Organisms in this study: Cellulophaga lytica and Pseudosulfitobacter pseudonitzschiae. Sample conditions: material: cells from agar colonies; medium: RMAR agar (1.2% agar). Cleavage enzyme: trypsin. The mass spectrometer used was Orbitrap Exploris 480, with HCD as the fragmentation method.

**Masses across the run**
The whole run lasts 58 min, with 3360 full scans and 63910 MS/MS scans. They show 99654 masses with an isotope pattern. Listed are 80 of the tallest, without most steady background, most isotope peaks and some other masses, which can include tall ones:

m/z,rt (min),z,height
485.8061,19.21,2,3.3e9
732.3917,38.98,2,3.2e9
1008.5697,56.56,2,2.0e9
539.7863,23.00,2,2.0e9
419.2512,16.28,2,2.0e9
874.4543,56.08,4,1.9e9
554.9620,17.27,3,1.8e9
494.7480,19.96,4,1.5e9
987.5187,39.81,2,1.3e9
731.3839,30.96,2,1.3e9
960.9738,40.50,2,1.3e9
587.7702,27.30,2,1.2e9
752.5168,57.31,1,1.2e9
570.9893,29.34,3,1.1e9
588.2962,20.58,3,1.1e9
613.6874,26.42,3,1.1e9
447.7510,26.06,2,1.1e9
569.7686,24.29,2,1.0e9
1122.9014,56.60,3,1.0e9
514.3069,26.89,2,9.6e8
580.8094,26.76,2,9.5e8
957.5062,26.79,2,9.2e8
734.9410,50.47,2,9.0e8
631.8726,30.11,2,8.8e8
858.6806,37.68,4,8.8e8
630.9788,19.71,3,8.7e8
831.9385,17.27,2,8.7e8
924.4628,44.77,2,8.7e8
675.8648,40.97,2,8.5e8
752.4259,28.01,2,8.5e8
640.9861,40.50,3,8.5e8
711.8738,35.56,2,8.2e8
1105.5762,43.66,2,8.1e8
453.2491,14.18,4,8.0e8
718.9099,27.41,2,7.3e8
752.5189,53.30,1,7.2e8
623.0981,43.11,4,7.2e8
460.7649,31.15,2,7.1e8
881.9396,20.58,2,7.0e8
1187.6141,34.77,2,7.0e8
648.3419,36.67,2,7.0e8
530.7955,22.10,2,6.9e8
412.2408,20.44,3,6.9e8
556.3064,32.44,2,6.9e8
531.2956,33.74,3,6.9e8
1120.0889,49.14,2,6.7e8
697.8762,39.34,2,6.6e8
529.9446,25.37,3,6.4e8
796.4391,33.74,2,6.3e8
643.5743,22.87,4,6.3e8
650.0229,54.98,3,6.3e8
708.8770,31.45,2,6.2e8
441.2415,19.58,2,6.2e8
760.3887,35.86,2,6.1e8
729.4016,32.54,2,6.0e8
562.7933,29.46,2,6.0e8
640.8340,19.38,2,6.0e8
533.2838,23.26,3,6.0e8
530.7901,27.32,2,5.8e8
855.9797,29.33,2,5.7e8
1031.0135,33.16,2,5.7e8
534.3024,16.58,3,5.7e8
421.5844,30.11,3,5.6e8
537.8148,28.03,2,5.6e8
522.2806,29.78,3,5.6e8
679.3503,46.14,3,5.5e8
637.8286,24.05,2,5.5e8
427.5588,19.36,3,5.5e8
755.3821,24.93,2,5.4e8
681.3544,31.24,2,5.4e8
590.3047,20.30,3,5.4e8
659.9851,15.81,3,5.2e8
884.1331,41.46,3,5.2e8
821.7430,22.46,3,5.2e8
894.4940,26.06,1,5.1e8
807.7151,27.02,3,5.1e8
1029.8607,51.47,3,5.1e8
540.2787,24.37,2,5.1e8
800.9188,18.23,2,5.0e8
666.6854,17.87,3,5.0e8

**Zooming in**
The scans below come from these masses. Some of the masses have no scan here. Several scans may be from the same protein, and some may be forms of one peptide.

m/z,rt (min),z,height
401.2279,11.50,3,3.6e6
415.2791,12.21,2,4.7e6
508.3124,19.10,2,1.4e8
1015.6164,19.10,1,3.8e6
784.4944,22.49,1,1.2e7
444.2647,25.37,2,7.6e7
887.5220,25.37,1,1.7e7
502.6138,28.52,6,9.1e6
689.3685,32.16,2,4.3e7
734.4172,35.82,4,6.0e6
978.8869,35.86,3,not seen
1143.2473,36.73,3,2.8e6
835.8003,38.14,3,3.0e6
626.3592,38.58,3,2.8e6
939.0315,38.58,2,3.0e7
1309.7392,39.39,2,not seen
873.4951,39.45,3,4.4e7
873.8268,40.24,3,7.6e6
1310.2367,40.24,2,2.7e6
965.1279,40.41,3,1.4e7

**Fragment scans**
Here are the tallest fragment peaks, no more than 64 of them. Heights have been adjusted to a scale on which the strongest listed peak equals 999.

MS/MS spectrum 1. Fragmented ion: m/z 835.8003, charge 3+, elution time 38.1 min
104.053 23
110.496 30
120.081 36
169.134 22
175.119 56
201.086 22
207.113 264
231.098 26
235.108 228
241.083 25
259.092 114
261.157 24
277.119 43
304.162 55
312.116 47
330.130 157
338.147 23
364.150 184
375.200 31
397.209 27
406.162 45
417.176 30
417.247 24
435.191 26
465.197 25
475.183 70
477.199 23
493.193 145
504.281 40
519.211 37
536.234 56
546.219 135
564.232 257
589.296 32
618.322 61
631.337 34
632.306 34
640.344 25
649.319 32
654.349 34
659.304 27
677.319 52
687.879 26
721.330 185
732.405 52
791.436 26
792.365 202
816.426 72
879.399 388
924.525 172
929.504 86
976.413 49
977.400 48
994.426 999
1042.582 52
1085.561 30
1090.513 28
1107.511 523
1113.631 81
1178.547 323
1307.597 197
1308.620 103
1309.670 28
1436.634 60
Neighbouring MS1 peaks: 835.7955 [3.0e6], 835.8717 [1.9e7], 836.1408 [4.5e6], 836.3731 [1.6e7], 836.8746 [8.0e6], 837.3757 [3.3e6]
Assignment: SSNAIRVPVPNGSLAILNLDVNNK
Assignment confidence: fairly confident
Other contenders: nothing close
Identified fragments:
104.053 23 unknown
110.496 30 unknown
120.081 36 unknown
169.134 22 unknown
175.119 56 unknown
201.086 22 unknown
207.113 264 unknown
231.098 26 unknown
235.108 228 unknown
241.083 25 unknown
259.092 114 unknown
261.157 24 y(2)
277.119 43 unknown
304.162 55 unknown
312.116 47 unknown
330.130 157 unknown
338.147 23 unknown
364.150 184 unknown
375.200 31 y(3)
397.209 27 unknown
406.162 45 unknown
417.176 30 unknown
417.247 24 unknown
435.191 26 unknown
465.197 25 unknown
475.183 70 unknown
477.199 23 unknown
493.193 145 unknown
504.281 40 unknown
519.211 37 unknown
536.234 56 unknown
546.219 135 unknown
564.232 257 unknown
589.296 32 y(5)
618.322 61 unknown
631.337 34 b(13)-H2O++
632.306 34 unknown
640.344 25 b(13)++
649.319 32 unknown
654.349 34 unknown
659.304 27 unknown
677.319 52 unknown
687.879 26 b(14)-H2O++
721.330 185 unknown
732.405 52 b(15)++
791.436 26 y(15)++
792.365 202 unknown
816.426 72 y(7)
879.399 388 unknown
924.525 172 b(9)
929.504 86 y(8)
976.413 49 unknown
977.400 48 unknown
994.426 999 unknown
1042.582 52 unknown
1085.561 30 unknown
1090.513 28 unknown
1107.511 523 unknown
1113.631 81 y(10)
1178.547 323 unknown
1307.597 197 unknown
1308.620 103 unknown
1309.670 28 unknown
1436.634 60 unknown

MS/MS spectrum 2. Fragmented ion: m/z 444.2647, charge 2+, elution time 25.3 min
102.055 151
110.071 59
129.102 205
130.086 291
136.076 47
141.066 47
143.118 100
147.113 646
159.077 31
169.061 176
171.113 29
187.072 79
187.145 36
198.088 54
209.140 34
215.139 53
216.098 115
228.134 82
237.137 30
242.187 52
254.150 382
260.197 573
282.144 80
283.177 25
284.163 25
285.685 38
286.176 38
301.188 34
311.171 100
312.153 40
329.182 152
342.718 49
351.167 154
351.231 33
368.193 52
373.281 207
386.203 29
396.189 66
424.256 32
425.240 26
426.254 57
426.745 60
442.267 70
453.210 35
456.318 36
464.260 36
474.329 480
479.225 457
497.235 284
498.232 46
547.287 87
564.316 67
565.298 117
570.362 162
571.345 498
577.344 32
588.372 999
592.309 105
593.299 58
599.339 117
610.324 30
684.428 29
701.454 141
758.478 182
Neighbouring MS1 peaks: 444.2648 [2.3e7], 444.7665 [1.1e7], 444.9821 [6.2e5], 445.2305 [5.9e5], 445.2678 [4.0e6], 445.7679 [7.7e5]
Assignment: EGINTILK
Assignment confidence: confident
Other contenders: nothing close
Identified fragments:
102.055 151 a(1)
110.071 59 unknown
129.102 205 y(1)-H2O
130.086 291 y(1)-NH3
136.076 47 unknown
141.066 47 unknown
143.118 100 internal-GI-CO
147.113 646 y(1)
159.077 31 a(2)
169.061 176 b(2)-H2O
171.113 29 internal-GI
187.072 79 b(2)
187.145 36 internal-TI-CO
198.088 54 internal-NT-H2O
209.140 34 unknown
215.139 53 internal-TI
216.098 115 internal-NT
228.134 82 internal-IN
237.137 30 unknown
242.187 52 y(2)-H2O
254.150 382 unknown
260.197 573 y(2)
282.144 80 b(3)-H2O
283.177 25 unknown
284.163 25 unknown
285.685 38 y(5)-H2O++
286.176 38 y(5)-NH3++
301.188 34 unknown
311.171 100 internal-INT-H2O
312.153 40 unknown
329.182 152 internal-INT
342.718 49 y(6)-NH3++
351.167 154 unknown
351.231 33 y(6)++
368.193 52 unknown
373.281 207 y(3)
386.203 29 internal-GINT
396.189 66 b(4)-H2O
424.256 32 unknown
425.240 26 unknown
426.254 57 unknown
426.745 60 unknown
442.267 70 internal-INTI
453.210 35 unknown
456.318 36 y(4)-H2O
464.260 36 unknown
474.329 480 y(4)
479.225 457 unknown
497.235 284 b(5)-H2O
498.232 46 unknown
547.287 87 unknown
564.316 67 unknown
565.298 117 unknown
570.362 162 y(5)-H2O
571.345 498 y(5)-NH3
577.344 32 unknown
588.372 999 y(5)
592.309 105 unknown
593.299 58 unknown
599.339 117 unknown
610.324 30 b(6)-H2O
684.428 29 y(6)-NH3
701.454 141 y(6)
758.478 182 y(7)

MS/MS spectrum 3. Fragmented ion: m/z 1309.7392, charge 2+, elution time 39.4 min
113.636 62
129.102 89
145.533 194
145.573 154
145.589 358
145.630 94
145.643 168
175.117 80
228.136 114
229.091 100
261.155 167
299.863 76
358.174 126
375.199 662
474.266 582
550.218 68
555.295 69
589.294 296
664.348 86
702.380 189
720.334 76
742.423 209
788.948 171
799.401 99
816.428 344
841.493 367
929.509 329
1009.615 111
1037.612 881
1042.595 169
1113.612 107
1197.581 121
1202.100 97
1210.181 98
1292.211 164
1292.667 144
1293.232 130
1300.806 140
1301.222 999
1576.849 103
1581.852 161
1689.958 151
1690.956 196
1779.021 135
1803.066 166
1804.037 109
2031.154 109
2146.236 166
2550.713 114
Relative to scan 1, the neutral mass is about 113.08 Da heavier. Shared peaks include scan 1's y(2), y(3), y(5), y(7), y(8) and y(10). Shifted by that mass, divided by the ion's charge: scan 1's b(9) to 1037.612 (b(10) here), b(15)++ to 788.948 (b(16)++ here).
Assignment: LSSNAIRVPVPNGSLAILNLDVNNK
Assignment confidence: confident
Other contenders: nothing close
Identified fragments:
113.636 62 unknown
129.102 89 y(1)-H2O
145.533 194 unknown
145.573 154 unknown
145.589 358 unknown
145.630 94 unknown
145.643 168 unknown
175.117 80 unknown
228.136 114 internal-LN
229.091 100 internal-NN
261.155 167 y(2)
299.863 76 unknown
358.174 126 y(3)-NH3
375.199 662 y(3)
474.266 582 y(4)
550.218 68 unknown
555.295 69 unknown
589.294 296 y(5)
664.348 86 unknown
702.380 189 y(6)
720.334 76 unknown
742.423 209 b(7)
788.948 171 b(16)++
799.401 99 y(7)-NH3
816.428 344 y(7)
841.493 367 b(8)
929.509 329 y(8)
1009.615 111 a(10)
1037.612 881 b(10)
1042.595 169 y(9)
1113.612 107 y(10)
1197.581 121 unknown
1202.100 97 unknown
1210.181 98 unknown
1292.211 164 unknown
1292.667 144 unknown
1293.232 130 unknown
1300.806 140 unknown
1301.222 999 prec-NH3++
1576.849 103 unknown
1581.852 161 y(15)
1689.958 151 b(17)
1690.956 196 b(17) M+1
1779.021 135 unknown
1803.066 166 b(18)
1804.037 109 unknown
2031.154 109 unknown
2146.236 166 y(20)
2550.713 114 unknown

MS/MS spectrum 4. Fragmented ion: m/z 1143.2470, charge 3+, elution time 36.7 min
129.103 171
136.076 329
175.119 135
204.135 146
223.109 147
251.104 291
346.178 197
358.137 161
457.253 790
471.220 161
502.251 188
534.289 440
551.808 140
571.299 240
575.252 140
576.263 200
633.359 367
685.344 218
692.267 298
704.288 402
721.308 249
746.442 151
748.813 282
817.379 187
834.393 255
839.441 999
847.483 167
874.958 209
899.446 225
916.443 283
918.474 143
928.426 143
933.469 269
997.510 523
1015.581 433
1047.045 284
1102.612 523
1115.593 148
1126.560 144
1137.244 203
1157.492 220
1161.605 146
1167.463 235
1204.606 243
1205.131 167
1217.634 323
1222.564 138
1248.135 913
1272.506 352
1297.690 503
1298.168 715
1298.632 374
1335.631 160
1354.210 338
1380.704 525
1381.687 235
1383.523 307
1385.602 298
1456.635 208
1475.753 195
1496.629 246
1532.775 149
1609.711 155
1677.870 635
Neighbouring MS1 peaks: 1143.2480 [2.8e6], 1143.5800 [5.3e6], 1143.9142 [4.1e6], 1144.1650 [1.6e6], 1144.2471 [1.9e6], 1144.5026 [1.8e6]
Assignment: YSLNNELVSSDIVGTSAPSIYDSPATIVSKDGK
Assignment confidence: confident
Other contenders: nothing close
Identified fragments:
129.103 171 y(1)-H2O
136.076 329 Imm-Y
175.119 135 unknown
204.135 146 y(2)
223.109 147 a(2)
251.104 291 b(2)
346.178 197 b(3)-H2O
358.137 161 internal-NNE
457.253 790 unknown
471.220 161 internal-LNNE
502.251 188 unknown
534.289 440 y(5)
551.808 140 y(11)++
571.299 240 unknown
575.252 140 b(5)-NH3
576.263 200 unknown
633.359 367 y(6)
685.344 218 unknown
692.267 298 unknown
704.288 402 b(6)-NH3
721.308 249 unknown
746.442 151 y(7)
748.813 282 unknown
817.379 187 b(7)-NH3
834.393 255 b(7)
839.441 999 y(16)++
847.483 167 y(8)
874.958 209 y(17)++
899.446 225 unknown
916.443 283 b(8)-NH3
918.474 143 y(18)++
928.426 143 unknown
933.469 269 b(8)
997.510 523 y(20)++
1015.581 433 y(10)
1047.045 284 y(21)++
1102.612 523 y(11)
1115.593 148 unknown
1126.560 144 unknown
1137.244 203 prec-H2O+++
1157.492 220 unknown
1161.605 146 unknown
1167.463 235 unknown
1204.606 243 y(24)++
1205.131 167 unknown
1217.634 323 y(12)
1222.564 138 b(11)
1248.135 913 y(25)++
1272.506 352 unknown
1297.690 503 unknown
1298.168 715 unknown
1298.632 374 unknown
1335.631 160 unknown
1354.210 338 y(27)++
1380.704 525 y(13)
1381.687 235 unknown
1383.523 307 unknown
1385.602 298 unknown
1456.635 208 unknown
1475.753 195 y(29)++
1496.629 246 unknown
1532.775 149 y(30)++
1609.711 155 unknown
1677.870 635 y(16)
Probable co-eluting peptide: DYTGDHYSEVTDLLGGSYALDNDNENNPNAR [z=3] - y(1) 175.119, y(4) 457.253, y(5) 571.299, y(6) 685.344, y(8) 928.426, y(10) 1157.492, b(10) 1167.463, y(12) 1385.602, y(13) 1456.635, b(13) 1496.629, b(14) 1609.711

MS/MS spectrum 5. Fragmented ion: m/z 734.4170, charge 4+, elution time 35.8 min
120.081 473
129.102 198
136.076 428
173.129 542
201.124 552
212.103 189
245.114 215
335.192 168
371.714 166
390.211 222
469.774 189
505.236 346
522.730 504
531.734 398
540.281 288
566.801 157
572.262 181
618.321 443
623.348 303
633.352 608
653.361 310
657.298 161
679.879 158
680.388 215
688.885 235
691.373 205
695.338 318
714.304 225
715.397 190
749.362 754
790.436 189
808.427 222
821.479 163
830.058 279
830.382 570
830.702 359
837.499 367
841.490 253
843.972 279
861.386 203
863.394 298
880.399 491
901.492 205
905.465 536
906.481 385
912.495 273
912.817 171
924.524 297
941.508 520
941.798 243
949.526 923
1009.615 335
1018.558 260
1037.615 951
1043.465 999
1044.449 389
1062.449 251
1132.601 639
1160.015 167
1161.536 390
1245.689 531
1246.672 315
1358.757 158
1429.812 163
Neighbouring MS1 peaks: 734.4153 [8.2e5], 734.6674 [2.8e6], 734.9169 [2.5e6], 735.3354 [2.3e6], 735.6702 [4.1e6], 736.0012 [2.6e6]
Compared with scan 3, the neutral mass is about 316.18 Da heavier. The peaks in common include that scan's b(8) and b(10). Shifted by that mass: scan 3's y(3) to 691.373 (y(6) here), y(4) to 790.436 (y(7) here), y(5) to 905.465 (y(8) here), y(6) to 1018.558 (y(9) here), y(7) to 1132.601 (y(10) here).
Assignment: LSSNAIRVPVPNGSLAILNLDVNNKTSK
Assignment confidence: confident
Other contenders: nothing close
Identified fragments:
120.081 473 unknown
129.102 198 y(1)-H2O
136.076 428 unknown
173.129 542 a(2)
201.124 552 b(2)
212.103 189 unknown
245.114 215 unknown
335.192 168 y(3)
371.714 166 b(7)++
390.211 222 unknown
469.774 189 b(9)++
505.236 346 unknown
522.730 504 unknown
531.734 398 unknown
540.281 288 internal-PNGSLA
566.801 157 y(10)++
572.262 181 unknown
618.321 443 unknown
623.348 303 y(11)++
633.352 608 y(18)+++
653.361 310 b(13)++
657.298 161 unknown
679.879 158 y(12)++
680.388 215 unknown
688.885 235 unknown
691.373 205 y(6)
695.338 318 unknown
714.304 225 unknown
715.397 190 y(13)++
749.362 754 unknown
790.436 189 y(7)
808.427 222 unknown
821.479 163 y(23)+++
830.058 279 unknown
830.382 570 unknown
830.702 359 unknown
837.499 367 unknown
841.490 253 b(8)
843.972 279 y(16)++
861.386 203 unknown
863.394 298 unknown
880.399 491 unknown
901.492 205 unknown
905.465 536 y(8)
906.481 385 unknown
912.495 273 unknown
912.817 171 unknown
924.524 297 unknown
941.508 520 unknown
941.798 243 unknown
949.526 923 y(18)++
1009.615 335 a(10)
1018.558 260 y(9)
1037.615 951 b(10)
1043.465 999 unknown
1044.449 389 unknown
1062.449 251 unknown
1132.601 639 y(10)
1160.015 167 unknown
1161.536 390 unknown
1245.689 531 y(11)
1246.672 315 unknown
1358.757 158 y(12)
1429.812 163 y(13)

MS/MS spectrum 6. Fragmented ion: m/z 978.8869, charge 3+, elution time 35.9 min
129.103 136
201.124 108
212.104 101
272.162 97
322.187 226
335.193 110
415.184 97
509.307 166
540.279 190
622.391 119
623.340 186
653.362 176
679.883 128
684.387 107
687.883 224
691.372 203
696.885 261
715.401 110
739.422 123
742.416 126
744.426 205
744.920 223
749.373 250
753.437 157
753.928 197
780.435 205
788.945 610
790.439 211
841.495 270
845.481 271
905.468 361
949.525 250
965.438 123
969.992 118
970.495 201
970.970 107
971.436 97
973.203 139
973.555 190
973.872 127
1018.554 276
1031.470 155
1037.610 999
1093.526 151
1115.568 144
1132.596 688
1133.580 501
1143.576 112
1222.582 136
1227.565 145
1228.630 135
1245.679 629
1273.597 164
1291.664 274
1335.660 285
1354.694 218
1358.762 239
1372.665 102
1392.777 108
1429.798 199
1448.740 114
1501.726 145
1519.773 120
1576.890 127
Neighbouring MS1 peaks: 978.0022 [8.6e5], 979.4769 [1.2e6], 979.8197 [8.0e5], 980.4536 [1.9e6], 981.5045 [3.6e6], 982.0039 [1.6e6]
The same neutral mass as scan 5, in a different charge state and at about the same time. Recurring here: scan 5's y(10), y(11), y(11)++, y(12), y(12)++, y(13), y(13)++ and y(18)++.
Assignment: LSSNAIRVPVPNGSLAILNLDVNNKTSK
Assignment confidence: confident
Other contenders: nothing close
Identified fragments:
129.103 136 y(1)-H2O
201.124 108 b(2)
212.104 101 internal-PN
272.162 97 internal-SLA
322.187 226 unknown
335.193 110 y(3)
415.184 97 unknown
509.307 166 unknown
540.279 190 internal-PNGSLA
622.391 119 unknown
623.340 186 y(11)++
653.362 176 b(13)++
679.883 128 y(12)++
684.387 107 unknown
687.883 224 b(14)-H2O++
691.372 203 y(6)
696.885 261 b(14)++
715.401 110 y(13)++
739.422 123 unknown
742.416 126 b(7)
744.426 205 b(15)-H2O++
744.920 223 b(15)-NH3++
749.373 250 unknown
753.437 157 b(15)++
753.928 197 unknown
780.435 205 b(16)-NH3++
788.945 610 b(16)++
790.439 211 y(7)
841.495 270 b(8)
845.481 271 b(17)++
905.468 361 y(8)
949.525 250 y(18)++
965.438 123 unknown
969.992 118 unknown
970.495 201 unknown
970.970 107 unknown
971.436 97 unknown
973.203 139 prec-NH3+++
973.555 190 unknown
973.872 127 unknown
1018.554 276 y(9)
1031.470 155 unknown
1037.610 999 b(10)
1093.526 151 unknown
1115.568 144 y(10)-NH3
1132.596 688 y(10)
1133.580 501 unknown
1143.576 112 unknown
1222.582 136 unknown
1227.565 145 unknown
1228.630 135 unknown
1245.679 629 y(11)
1273.597 164 unknown
1291.664 274 unknown
1335.660 285 unknown
1354.694 218 unknown
1358.762 239 y(12)
1372.665 102 unknown
1392.777 108 b(14)
1429.798 199 y(13)
1448.740 114 unknown
1501.726 145 unknown
1519.773 120 unknown
1576.890 127 b(16)
Probable co-eluting peptide: GPIVAAILEKDNAVEDFR [z=2] - y(2) 322.187, b(6) 509.307, b(7) 622.391, y(8) 965.438, y(9) 1093.526, y(11) 1335.660, y(12) 1448.740, y(13) 1519.773

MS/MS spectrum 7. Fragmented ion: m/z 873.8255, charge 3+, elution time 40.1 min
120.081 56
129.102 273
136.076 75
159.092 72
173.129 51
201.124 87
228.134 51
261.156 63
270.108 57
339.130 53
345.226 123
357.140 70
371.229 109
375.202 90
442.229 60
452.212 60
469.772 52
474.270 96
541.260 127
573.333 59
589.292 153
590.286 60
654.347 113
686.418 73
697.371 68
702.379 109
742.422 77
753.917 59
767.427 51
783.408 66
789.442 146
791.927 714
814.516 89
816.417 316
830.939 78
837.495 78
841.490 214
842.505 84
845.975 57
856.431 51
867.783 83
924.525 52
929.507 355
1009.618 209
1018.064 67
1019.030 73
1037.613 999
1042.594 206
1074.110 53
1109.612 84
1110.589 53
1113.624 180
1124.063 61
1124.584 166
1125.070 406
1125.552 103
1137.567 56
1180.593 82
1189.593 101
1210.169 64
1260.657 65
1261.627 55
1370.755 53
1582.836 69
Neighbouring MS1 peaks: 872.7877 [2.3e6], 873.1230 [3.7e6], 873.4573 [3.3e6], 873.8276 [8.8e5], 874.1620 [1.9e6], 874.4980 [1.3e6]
Against scan 3, the neutral mass is about 0.99 Da heavier. Shared peaks include scan 3's y(3), y(4), y(5), y(6), y(7), y(8), y(9) and y(10). Shifted by that mass, divided by the ion's charge: that scan's b(16)++ to 789.442, y(15) to 1582.836.
Assignment: LSSNAIRVPVPN[Deamidated]GSLAILNLDVNNK
Assignment confidence: fairly confident
Other contenders: nothing close
Identified fragments:
120.081 56 unknown
129.102 273 y(1)-H2O
136.076 75 unknown
159.092 72 unknown
173.129 51 a(2)
201.124 87 b(2)
228.134 51 internal-LN
261.156 63 y(2)
270.108 57 internal-PN[Deamidated]G
339.130 53 unknown
345.226 123 unknown
357.140 70 internal-PN[Deamidated]GS
371.229 109 unknown
375.202 90 y(3)
442.229 60 internal-NLDV
452.212 60 unknown
469.772 52 b(9)++
474.270 96 y(4)
541.260 127 internal-PN[Deamidated]GSLA
573.333 59 unknown
589.292 153 y(5)
590.286 60 unknown
654.347 113 unknown
686.418 73 unknown
697.371 68 b(14)++
702.379 109 y(6)
742.422 77 b(7)
753.917 59 b(15)++
767.427 51 unknown
783.408 66 y(15)-NH3++
789.442 146 b(16)++
791.927 714 y(15)++
814.516 89 unknown
816.417 316 y(7)
830.939 78 unknown
837.495 78 unknown
841.490 214 b(8)
842.505 84 unknown
845.975 57 b(17)++
856.431 51 unknown
867.783 83 unknown
924.525 52 unknown
929.507 355 y(8)
1009.618 209 a(10)
1018.064 67 unknown
1019.030 73 unknown
1037.613 999 b(10)
1042.594 206 y(9)
1074.110 53 y(20)++
1109.612 84 y(21)++
1110.589 53 unknown
1113.624 180 y(10)
1124.063 61 unknown
1124.584 166 unknown
1125.070 406 unknown
1125.552 103 unknown
1137.567 56 unknown
1180.593 82 unknown
1189.593 101 unknown
1210.169 64 y(23)++
1260.657 65 unknown
1261.627 55 unknown
1370.755 53 y(13)
1582.836 69 y(15)

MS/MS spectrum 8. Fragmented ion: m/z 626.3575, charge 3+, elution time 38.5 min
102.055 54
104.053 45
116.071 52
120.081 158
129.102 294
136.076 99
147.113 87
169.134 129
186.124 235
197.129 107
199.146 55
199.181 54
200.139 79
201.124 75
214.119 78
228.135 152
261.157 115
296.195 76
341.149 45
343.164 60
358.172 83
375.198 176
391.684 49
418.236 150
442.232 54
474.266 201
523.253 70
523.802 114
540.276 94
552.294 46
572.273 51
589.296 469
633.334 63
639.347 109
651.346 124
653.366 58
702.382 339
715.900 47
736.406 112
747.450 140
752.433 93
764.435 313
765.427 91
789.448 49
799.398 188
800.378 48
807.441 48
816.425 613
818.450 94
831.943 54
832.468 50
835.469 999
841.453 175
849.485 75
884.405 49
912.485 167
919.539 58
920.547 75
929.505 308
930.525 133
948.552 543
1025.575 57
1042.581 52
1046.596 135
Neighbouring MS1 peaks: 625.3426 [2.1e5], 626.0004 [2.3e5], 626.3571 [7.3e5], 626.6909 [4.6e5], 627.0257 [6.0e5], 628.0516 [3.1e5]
Against scan 1, the neutral mass is about 628.33 Da lighter. The peaks in common include scan 1's y(2), y(3), y(5), y(7) and y(8). Moved by the same mass: scan 1's b(9) to 296.195 (b(3) here).
Assignment: VPVPNGSLAILNLDVNNK
Assignment confidence: confident
Other contenders: nothing close
Identified fragments:
102.055 54 unknown
104.053 45 unknown
116.071 52 unknown
120.081 158 unknown
129.102 294 y(1)-H2O
136.076 99 unknown
147.113 87 y(1)
169.134 129 a(2)
186.124 235 internal-VN-CO
197.129 107 b(2)
199.146 55 unknown
199.181 54 unknown
200.139 79 internal-LN-CO
201.124 75 internal-SL
214.119 78 internal-VN
228.135 152 internal-LN
261.157 115 y(2)
296.195 76 b(3)
341.149 45 unknown
343.164 60 internal-NLD
358.172 83 y(3)-NH3
375.198 176 y(3)
391.684 49 unknown
418.236 150 unknown
442.232 54 internal-NLDV
474.266 201 y(4)
523.253 70 unknown
523.802 114 unknown
540.276 94 internal-PNGSLA
552.294 46 unknown
572.273 51 y(5)-NH3
589.296 469 y(5)
633.334 63 b(7)-H2O
639.347 109 unknown
651.346 124 b(7)
653.366 58 unknown
702.382 339 y(6)
715.900 47 unknown
736.406 112 unknown
747.450 140 unknown
752.433 93 unknown
764.435 313 b(8)
765.427 91 unknown
789.448 49 unknown
799.398 188 y(7)-NH3
800.378 48 unknown
807.441 48 unknown
816.425 613 y(7)
818.450 94 b(9)-NH3
831.943 54 unknown
832.468 50 y(16)-NH3++
835.469 999 b(9)
841.453 175 unknown
849.485 75 unknown
884.405 49 unknown
912.485 167 y(8)-NH3
919.539 58 unknown
920.547 75 unknown
929.505 308 y(8)
930.525 133 unknown
948.552 543 b(10)
1025.575 57 y(9)-NH3
1042.581 52 y(9)
1046.596 135 unknown

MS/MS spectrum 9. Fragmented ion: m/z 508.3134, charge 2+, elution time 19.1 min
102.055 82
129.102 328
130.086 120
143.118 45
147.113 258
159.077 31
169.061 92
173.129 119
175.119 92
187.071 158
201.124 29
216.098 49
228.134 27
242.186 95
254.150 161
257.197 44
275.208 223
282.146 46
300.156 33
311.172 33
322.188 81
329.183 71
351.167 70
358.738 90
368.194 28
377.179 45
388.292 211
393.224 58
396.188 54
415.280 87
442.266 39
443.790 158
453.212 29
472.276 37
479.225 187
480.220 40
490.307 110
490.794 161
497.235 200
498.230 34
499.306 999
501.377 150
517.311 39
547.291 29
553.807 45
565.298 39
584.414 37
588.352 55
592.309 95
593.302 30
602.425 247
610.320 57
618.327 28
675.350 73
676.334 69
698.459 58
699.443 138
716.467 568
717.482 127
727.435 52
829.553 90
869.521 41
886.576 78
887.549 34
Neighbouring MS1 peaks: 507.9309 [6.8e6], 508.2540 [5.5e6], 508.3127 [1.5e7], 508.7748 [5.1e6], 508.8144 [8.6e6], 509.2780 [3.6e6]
Against scan 2, the neutral mass is about 128.10 Da heavier. Recurring here: scan 2's b(2) and y(1). Shifted by that mass: that scan's y(2) to 388.292 (y(3) here), y(3) to 501.377 (y(4) here), y(4) to 602.425 (y(5) here), y(5) to 716.467 (y(6) here), y(6) to 829.553 (y(7) here).
Assignment: EGINTILKK
Assignment confidence: confident
Other contenders: nothing close
Identified fragments:
102.055 82 a(1)
129.102 328 y(1)-H2O
130.086 120 y(1)-NH3
143.118 45 unknown
147.113 258 y(1)
159.077 31 a(2)
169.061 92 b(2)-H2O
173.129 119 unknown
175.119 92 unknown
187.071 158 b(2)
201.124 29 unknown
216.098 49 internal-NT
228.134 27 internal-IN
242.186 95 internal-LK
254.150 161 unknown
257.197 44 y(2)-H2O
275.208 223 y(2)
282.146 46 b(3)-H2O
300.156 33 b(3)
311.172 33 internal-INT-H2O
322.188 81 unknown
329.183 71 internal-INT
351.167 70 unknown
358.738 90 y(6)++
368.194 28 unknown
377.179 45 unknown
388.292 211 y(3)
393.224 58 unknown
396.188 54 b(4)-H2O
415.280 87 y(7)++
442.266 39 internal-INTI
443.790 158 y(8)++
453.212 29 unknown
472.276 37 unknown
479.225 187 unknown
480.220 40 unknown
490.307 110 unknown
490.794 161 unknown
497.235 200 b(5)-H2O
498.230 34 unknown
499.306 999 prec-H2O++
501.377 150 y(4)
517.311 39 unknown
547.291 29 unknown
553.807 45 unknown
565.298 39 unknown
584.414 37 y(5)-H2O
588.352 55 unknown
592.309 95 unknown
593.302 30 unknown
602.425 247 y(5)
610.320 57 b(6)-H2O
618.327 28 unknown
675.350 73 unknown
676.334 69 unknown
698.459 58 y(6)-H2O
699.443 138 y(6)-NH3
716.467 568 y(6)
717.482 127 unknown
727.435 52 unknown
829.553 90 y(7)
869.521 41 unknown
886.576 78 y(8)
887.549 34 unknown

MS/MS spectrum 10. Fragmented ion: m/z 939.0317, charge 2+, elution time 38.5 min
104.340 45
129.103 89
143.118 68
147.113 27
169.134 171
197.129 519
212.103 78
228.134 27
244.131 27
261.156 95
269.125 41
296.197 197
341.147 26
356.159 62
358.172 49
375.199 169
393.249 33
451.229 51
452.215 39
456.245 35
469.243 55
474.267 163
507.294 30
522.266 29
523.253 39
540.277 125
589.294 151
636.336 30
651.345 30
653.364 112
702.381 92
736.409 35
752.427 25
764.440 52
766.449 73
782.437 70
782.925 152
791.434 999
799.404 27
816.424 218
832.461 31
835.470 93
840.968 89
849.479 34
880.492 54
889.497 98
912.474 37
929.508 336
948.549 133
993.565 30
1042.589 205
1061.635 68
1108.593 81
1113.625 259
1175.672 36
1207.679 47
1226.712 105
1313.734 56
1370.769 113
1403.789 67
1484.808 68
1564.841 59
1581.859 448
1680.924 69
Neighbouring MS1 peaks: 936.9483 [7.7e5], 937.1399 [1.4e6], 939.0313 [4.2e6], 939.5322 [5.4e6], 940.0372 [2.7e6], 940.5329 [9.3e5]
Same neutral mass as scan 8, in a different charge state and at about the same time. Shared peaks include that scan's y(2), y(3), y(4), y(5), y(6), y(7), y(8) and y(9).
Assignment: VPVPNGSLAILNLDVNNK
Assignment confidence: confident
Other contenders: nothing close
Identified fragments:
104.340 45 unknown
129.103 89 y(1)-H2O
143.118 68 unknown
147.113 27 y(1)
169.134 171 a(2)
197.129 519 b(2)
212.103 78 internal-PN
228.134 27 internal-LN
244.131 27 y(2)-NH3
261.156 95 y(2)
269.125 41 internal-PNG
296.197 197 b(3)
341.147 26 unknown
356.159 62 internal-PNGS
358.172 49 y(3)-NH3
375.199 169 y(3)
393.249 33 b(4)
451.229 51 unknown
452.215 39 unknown
456.245 35 internal-LNLD
469.243 55 internal-PNGSL
474.267 163 y(4)
507.294 30 b(5)
522.266 29 unknown
523.253 39 unknown
540.277 125 internal-PNGSLA
589.294 151 y(5)
636.336 30 unknown
651.345 30 b(7)
653.364 112 unknown
702.381 92 y(6)
736.409 35 unknown
752.427 25 unknown
764.440 52 unknown
766.449 73 unknown
782.437 70 y(15)-H2O++
782.925 152 y(15)-NH3++
791.434 999 y(15)++
799.404 27 unknown
816.424 218 y(7)
832.461 31 y(16)-NH3++
835.470 93 b(9)
840.968 89 y(16)++
849.479 34 unknown
880.492 54 y(17)-H2O++
889.497 98 y(17)++
912.474 37 y(8)-NH3
929.508 336 y(8)
948.549 133 b(10)
993.565 30 unknown
1042.589 205 y(9)
1061.635 68 b(11)
1108.593 81 unknown
1113.625 259 y(10)
1175.672 36 b(12)
1207.679 47 unknown
1226.712 105 y(11)
1313.734 56 y(12)
1370.769 113 y(13)
1403.789 67 b(14)
1484.808 68 y(14)
1564.841 59 y(15)-NH3
1581.859 448 y(15)
1680.924 69 y(16)

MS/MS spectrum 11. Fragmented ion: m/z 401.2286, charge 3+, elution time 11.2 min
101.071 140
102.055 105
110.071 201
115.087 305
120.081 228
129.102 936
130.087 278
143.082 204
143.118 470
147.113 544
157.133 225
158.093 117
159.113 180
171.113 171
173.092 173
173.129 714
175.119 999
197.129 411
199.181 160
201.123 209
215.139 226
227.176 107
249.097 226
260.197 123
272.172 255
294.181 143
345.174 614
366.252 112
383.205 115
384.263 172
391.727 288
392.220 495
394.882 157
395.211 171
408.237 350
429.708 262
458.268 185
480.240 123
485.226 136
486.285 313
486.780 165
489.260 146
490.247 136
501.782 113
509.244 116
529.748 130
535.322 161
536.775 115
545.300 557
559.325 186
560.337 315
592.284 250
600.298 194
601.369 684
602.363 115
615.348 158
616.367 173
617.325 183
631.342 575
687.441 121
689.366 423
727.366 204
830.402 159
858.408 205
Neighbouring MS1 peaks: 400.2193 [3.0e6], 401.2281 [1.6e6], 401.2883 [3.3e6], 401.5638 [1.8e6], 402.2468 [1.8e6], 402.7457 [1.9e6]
Assignment: not identified

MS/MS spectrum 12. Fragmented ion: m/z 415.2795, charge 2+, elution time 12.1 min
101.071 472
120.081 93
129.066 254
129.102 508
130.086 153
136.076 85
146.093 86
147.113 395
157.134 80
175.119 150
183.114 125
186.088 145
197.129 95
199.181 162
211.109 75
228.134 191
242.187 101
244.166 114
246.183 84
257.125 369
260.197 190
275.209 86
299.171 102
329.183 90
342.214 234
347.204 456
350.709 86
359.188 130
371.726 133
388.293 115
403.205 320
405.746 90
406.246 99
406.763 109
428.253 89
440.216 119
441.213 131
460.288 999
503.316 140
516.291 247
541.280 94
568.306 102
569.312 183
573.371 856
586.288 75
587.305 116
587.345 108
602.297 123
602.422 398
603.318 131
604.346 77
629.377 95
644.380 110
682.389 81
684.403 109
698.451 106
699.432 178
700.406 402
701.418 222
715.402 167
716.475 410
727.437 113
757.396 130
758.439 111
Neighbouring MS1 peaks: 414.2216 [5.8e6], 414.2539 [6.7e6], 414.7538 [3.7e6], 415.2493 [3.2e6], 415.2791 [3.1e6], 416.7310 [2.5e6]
Assignment: LNTILKK
Assignment confidence: tentative
Other contenders: INTILKK (tentative)
These differ only by I and L, which have the same mass.
Identified fragments, taking the likeliest candidate:
101.071 472 unknown
120.081 93 unknown
129.066 254 unknown
129.102 508 y(1)-H2O
130.086 153 y(1)-NH3
136.076 85 unknown
146.093 86 unknown
147.113 395 y(1)
157.134 80 unknown
175.119 150 unknown
183.114 125 unknown
186.088 145 unknown
197.129 95 unknown
199.181 162 unknown
211.109 75 b(2)-NH3
228.134 191 b(2)
242.187 101 unknown
244.166 114 unknown
246.183 84 unknown
257.125 369 unknown
260.197 190 unknown
275.209 86 y(2)
299.171 102 unknown
329.183 90 b(3)
342.214 234 unknown
347.204 456 unknown
350.709 86 unknown
359.188 130 unknown
371.726 133 unknown
388.293 115 y(3)
403.205 320 unknown
405.746 90 unknown
406.246 99 unknown
406.763 109 prec-NH3++
428.253 89 unknown
440.216 119 unknown
441.213 131 unknown
460.288 999 unknown
503.316 140 unknown
516.291 247 unknown
541.280 94 unknown
568.306 102 unknown
569.312 183 unknown
573.371 856 unknown
586.288 75 unknown
587.305 116 unknown
587.345 108 unknown
602.297 123 unknown
602.422 398 y(5)
603.318 131 unknown
604.346 77 unknown
629.377 95 unknown
644.380 110 unknown
682.389 81 unknown
684.403 109 unknown
698.451 106 y(6)-H2O
699.432 178 y(6)-NH3
700.406 402 unknown
701.418 222 unknown
715.402 167 unknown
716.475 410 y(6)
727.437 113 unknown
757.396 130 unknown
758.439 111 unknown
Probable co-eluting peptide: AGQIITAR [z=2] - b(2) 129.066, y(1) 175.119, b(3) 257.125, y(3) 347.204, y(4) 460.288, y(5) 573.371

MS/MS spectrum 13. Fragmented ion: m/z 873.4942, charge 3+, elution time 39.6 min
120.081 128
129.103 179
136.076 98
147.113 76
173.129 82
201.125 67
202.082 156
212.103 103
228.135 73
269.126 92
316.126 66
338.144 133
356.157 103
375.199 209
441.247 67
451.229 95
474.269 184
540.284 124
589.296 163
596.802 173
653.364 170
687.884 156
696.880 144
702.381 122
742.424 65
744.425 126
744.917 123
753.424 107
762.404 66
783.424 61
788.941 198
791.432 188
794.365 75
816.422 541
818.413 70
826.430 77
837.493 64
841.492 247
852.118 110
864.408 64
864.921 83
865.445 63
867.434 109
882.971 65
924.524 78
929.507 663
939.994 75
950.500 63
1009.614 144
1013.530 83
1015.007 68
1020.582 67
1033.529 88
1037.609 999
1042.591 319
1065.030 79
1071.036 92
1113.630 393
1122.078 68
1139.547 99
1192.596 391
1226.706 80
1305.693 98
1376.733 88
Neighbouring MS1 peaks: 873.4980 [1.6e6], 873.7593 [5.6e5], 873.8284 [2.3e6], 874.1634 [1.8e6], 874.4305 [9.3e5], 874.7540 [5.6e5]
Same neutral mass as scan 3, in a different charge state and at about the same time. Recurring here: that scan's y(3), y(4), y(5), y(6), y(7), y(8), y(9) and y(10).
Assignment: LSSNAIRVPVPNGSLAILNLDVNNK
Assignment confidence: confident
Other contenders: nothing close
Identified fragments:
120.081 128 unknown
129.103 179 y(1)-H2O
136.076 98 unknown
147.113 76 y(1)
173.129 82 a(2)
201.125 67 b(2)
202.082 156 internal-SN
212.103 103 internal-PN
228.135 73 internal-LN
269.126 92 internal-PNG
316.126 66 unknown
338.144 133 unknown
356.157 103 internal-PNGS
375.199 209 y(3)
441.247 67 unknown
451.229 95 unknown
474.269 184 y(4)
540.284 124 unknown
589.296 163 y(5)
596.802 173 unknown
653.364 170 b(13)++
687.884 156 b(14)-H2O++
696.880 144 b(14)++
702.381 122 y(6)
742.424 65 b(7)
744.425 126 b(15)-H2O++
744.917 123 b(15)-NH3++
753.424 107 b(15)++
762.404 66 unknown
783.424 61 unknown
788.941 198 b(16)++
791.432 188 y(15)++
794.365 75 unknown
816.422 541 y(7)
818.413 70 unknown
826.430 77 unknown
837.493 64 unknown
841.492 247 b(8)
852.118 110 unknown
864.408 64 unknown
864.921 83 unknown
865.445 63 unknown
867.434 109 unknown
882.971 65 unknown
924.524 78 unknown
929.507 663 y(8)
939.994 75 unknown
950.500 63 unknown
1009.614 144 a(10)
1013.530 83 unknown
1015.007 68 unknown
1020.582 67 b(10)-NH3
1033.529 88 unknown
1037.609 999 b(10)
1042.591 319 y(9)
1065.030 79 unknown
1071.036 92 unknown
1113.630 393 y(10)
1122.078 68 unknown
1139.547 99 unknown
1192.596 391 unknown
1226.706 80 y(11)
1305.693 98 unknown
1376.733 88 unknown

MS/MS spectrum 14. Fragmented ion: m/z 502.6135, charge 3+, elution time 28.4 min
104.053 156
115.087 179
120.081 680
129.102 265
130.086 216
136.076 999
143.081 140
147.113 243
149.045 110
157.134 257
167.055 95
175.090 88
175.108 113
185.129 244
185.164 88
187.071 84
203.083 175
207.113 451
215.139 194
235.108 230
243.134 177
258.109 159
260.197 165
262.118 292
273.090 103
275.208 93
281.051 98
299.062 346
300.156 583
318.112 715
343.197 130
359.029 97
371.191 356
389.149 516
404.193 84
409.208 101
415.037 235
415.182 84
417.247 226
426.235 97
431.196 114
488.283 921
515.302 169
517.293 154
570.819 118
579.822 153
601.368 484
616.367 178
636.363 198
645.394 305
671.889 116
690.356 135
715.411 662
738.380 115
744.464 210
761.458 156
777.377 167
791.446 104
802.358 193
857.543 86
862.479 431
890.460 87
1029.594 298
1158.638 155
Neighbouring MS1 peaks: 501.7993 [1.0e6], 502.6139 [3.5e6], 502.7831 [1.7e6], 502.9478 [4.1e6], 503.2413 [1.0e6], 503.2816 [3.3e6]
Assignment: unknown

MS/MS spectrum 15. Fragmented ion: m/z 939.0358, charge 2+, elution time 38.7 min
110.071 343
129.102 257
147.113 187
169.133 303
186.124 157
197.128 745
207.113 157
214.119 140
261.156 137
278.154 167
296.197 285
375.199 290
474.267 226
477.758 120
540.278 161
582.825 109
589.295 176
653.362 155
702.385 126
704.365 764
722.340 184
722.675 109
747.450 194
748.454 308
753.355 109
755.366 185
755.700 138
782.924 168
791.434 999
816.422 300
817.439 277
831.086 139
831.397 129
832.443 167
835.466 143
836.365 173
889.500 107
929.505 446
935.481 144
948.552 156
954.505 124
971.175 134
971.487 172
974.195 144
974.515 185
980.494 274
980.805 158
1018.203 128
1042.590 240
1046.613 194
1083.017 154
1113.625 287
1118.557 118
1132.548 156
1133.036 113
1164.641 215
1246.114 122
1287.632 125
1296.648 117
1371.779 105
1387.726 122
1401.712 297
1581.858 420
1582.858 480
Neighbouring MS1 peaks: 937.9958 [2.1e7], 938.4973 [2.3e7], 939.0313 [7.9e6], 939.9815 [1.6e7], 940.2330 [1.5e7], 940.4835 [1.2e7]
The same neutral mass as scan 8, in a different charge state and at about the same time. Recurring here: scan 8's y(2), y(3), y(4), y(5), y(6), y(7), y(8) and y(9).
Assignment: VPVPNGSLAILNLDVNNK
Assignment confidence: fairly confident
Other contenders: nothing close
Identified fragments:
110.071 343 unknown
129.102 257 y(1)-H2O
147.113 187 y(1)
169.133 303 a(2)
186.124 157 internal-VN-CO
197.128 745 b(2)
207.113 157 unknown
214.119 140 internal-VN
261.156 137 y(2)
278.154 167 unknown
296.197 285 b(3)
375.199 290 y(3)
474.267 226 y(4)
477.758 120 unknown
540.278 161 internal-PNGSLA
582.825 109 unknown
589.295 176 y(5)
653.362 155 unknown
702.385 126 y(6)
704.365 764 unknown
722.340 184 unknown
722.675 109 unknown
747.450 194 unknown
748.454 308 unknown
753.355 109 unknown
755.366 185 unknown
755.700 138 unknown
782.924 168 y(15)-NH3++
791.434 999 y(15)++
816.422 300 y(7)
817.439 277 unknown
831.086 139 unknown
831.397 129 unknown
832.443 167 unknown
835.466 143 b(9)
836.365 173 unknown
889.500 107 y(17)++
929.505 446 y(8)
935.481 144 unknown
948.552 156 b(10)
954.505 124 unknown
971.175 134 unknown
971.487 172 unknown
974.195 144 unknown
974.515 185 unknown
980.494 274 unknown
980.805 158 unknown
1018.203 128 unknown
1042.590 240 y(9)
1046.613 194 unknown
1083.017 154 unknown
1113.625 287 y(10)
1118.557 118 unknown
1132.548 156 unknown
1133.036 113 unknown
1164.641 215 unknown
1246.114 122 unknown
1287.632 125 unknown
1296.648 117 unknown
1371.779 105 unknown
1387.726 122 unknown
1401.712 297 unknown
1581.858 420 y(15)
1582.858 480 y(15) M+1

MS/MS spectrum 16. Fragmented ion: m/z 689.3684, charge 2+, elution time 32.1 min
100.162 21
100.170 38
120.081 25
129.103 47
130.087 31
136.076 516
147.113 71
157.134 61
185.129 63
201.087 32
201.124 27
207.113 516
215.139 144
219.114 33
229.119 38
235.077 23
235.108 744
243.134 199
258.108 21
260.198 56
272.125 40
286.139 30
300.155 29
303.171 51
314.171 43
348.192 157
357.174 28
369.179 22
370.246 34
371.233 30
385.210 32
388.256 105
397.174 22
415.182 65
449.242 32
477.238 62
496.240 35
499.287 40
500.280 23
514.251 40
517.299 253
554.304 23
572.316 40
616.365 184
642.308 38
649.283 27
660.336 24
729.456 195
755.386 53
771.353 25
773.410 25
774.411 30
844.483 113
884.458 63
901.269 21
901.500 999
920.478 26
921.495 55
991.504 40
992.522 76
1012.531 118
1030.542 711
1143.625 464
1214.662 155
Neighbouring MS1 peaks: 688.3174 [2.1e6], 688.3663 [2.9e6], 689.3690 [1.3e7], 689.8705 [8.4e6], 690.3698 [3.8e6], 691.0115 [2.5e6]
Assignment: YALEGDLVEQIK
Assignment confidence: confident
Other contenders: nothing close
Identified fragments:
100.162 21 unknown
100.170 38 unknown
120.081 25 unknown
129.103 47 y(1)-H2O
130.087 31 y(1)-NH3
136.076 516 Imm-Y
147.113 71 y(1)
157.134 61 internal-AL-CO
185.129 63 internal-AL
201.087 32 unknown
201.124 27 internal-DL-CO
207.113 516 a(2)
215.139 144 internal-LE-CO
219.114 33 unknown
229.119 38 internal-DL
235.077 23 unknown
235.108 744 b(2)
243.134 199 internal-LE
258.108 21 internal-EQ
260.198 56 y(2)
272.125 40 unknown
286.139 30 internal-GDL
300.155 29 internal-LEG
303.171 51 unknown
314.171 43 internal-ALE
348.192 157 b(3)
357.174 28 unknown
369.179 22 unknown
370.246 34 y(3)-H2O
371.233 30 y(3)-NH3
385.210 32 internal-GDLV
388.256 105 y(3)
397.174 22 unknown
415.182 65 internal-LEGD
449.242 32 a(4)
477.238 62 b(4)
496.240 35 unknown
499.287 40 y(4)-H2O
500.280 23 unknown
514.251 40 unknown
517.299 253 y(4)
554.304 23 unknown
572.316 40 y(10)++
616.365 184 y(5)
642.308 38 unknown
649.283 27 b(6)
660.336 24 unknown
729.456 195 y(6)
755.386 53 unknown
771.353 25 unknown
773.410 25 unknown
774.411 30 unknown
844.483 113 y(7)
884.458 63 unknown
901.269 21 unknown
901.500 999 y(8)
920.478 26 unknown
921.495 55 unknown
991.504 40 unknown
992.522 76 unknown
1012.531 118 y(9)-H2O
1030.542 711 y(9)
1143.625 464 y(10)
1214.662 155 y(11)

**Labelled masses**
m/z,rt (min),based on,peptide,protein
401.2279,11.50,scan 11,no label,-
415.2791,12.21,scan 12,LNTILKK (I or L uncertain),"Glyceraldehyde-3-phosphate dehydrogenase, type I (F0REQ2)"
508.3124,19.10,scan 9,EGINTILKK,"Glyceraldehyde-3-phosphate dehydrogenase, type I (F0REQ2)"
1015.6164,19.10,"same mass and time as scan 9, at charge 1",EGINTILKK,"Glyceraldehyde-3-phosphate dehydrogenase, type I (F0REQ2)"
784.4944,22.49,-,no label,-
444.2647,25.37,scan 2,EGINTILK,"Glyceraldehyde-3-phosphate dehydrogenase, type I (F0REQ2)"
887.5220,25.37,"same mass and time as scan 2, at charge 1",EGINTILK,"Glyceraldehyde-3-phosphate dehydrogenase, type I (F0REQ2)"
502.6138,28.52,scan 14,no label,-
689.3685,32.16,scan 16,YALEGDLVEQIK,"Glyceraldehyde-3-phosphate dehydrogenase, type I (F0REQ2)"
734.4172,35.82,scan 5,LSSNAIRVPVPNGSLAILNLDVNNKTSK,"Glyceraldehyde-3-phosphate dehydrogenase, type I (F0REQ2)"
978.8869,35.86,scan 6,LSSNAIRVPVPNGSLAILNLDVNNKTSK,"Glyceraldehyde-3-phosphate dehydrogenase, type I (F0REQ2)"
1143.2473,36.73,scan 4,YSLNNELVSSDIVGTSAPSIYDSPATIVSKDGK,"Glyceraldehyde-3-phosphate dehydrogenase, type I (F0REQ2)"
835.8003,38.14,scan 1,SSNAIRVPVPNGSLAILNLDVNNK,"Glyceraldehyde-3-phosphate dehydrogenase, type I (F0REQ2)"
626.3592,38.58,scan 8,VPVPNGSLAILNLDVNNK,"Glyceraldehyde-3-phosphate dehydrogenase, type I (F0REQ2)"
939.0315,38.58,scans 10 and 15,VPVPNGSLAILNLDVNNK,"Glyceraldehyde-3-phosphate dehydrogenase, type I (F0REQ2)"
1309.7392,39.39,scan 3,LSSNAIRVPVPNGSLAILNLDVNNK,"Glyceraldehyde-3-phosphate dehydrogenase, type I (F0REQ2)"
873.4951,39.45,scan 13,LSSNAIRVPVPNGSLAILNLDVNNK,"Glyceraldehyde-3-phosphate dehydrogenase, type I (F0REQ2)"
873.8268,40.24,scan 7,LSSNAIRVPVPN[Deamidated]GSLAILNLDVNNK,"Glyceraldehyde-3-phosphate dehydrogenase, type I (F0REQ2)"
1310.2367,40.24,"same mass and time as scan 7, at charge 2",LSSNAIRVPVPN[Deamidated]GSLAILNLDVNNK,"Glyceraldehyde-3-phosphate dehydrogenase, type I (F0REQ2)"
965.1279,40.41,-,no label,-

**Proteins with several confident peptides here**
- Scans 1, 2, 3, 4, 5, 6, 7, 8, 9, 10, 12, 13, 15 and 16: 9 peptides of Glyceraldehyde-3-phosphate dehydrogenase, type I (Celly_0009, F0REQ2). These scans cover residues 367-448 of its 482 residues.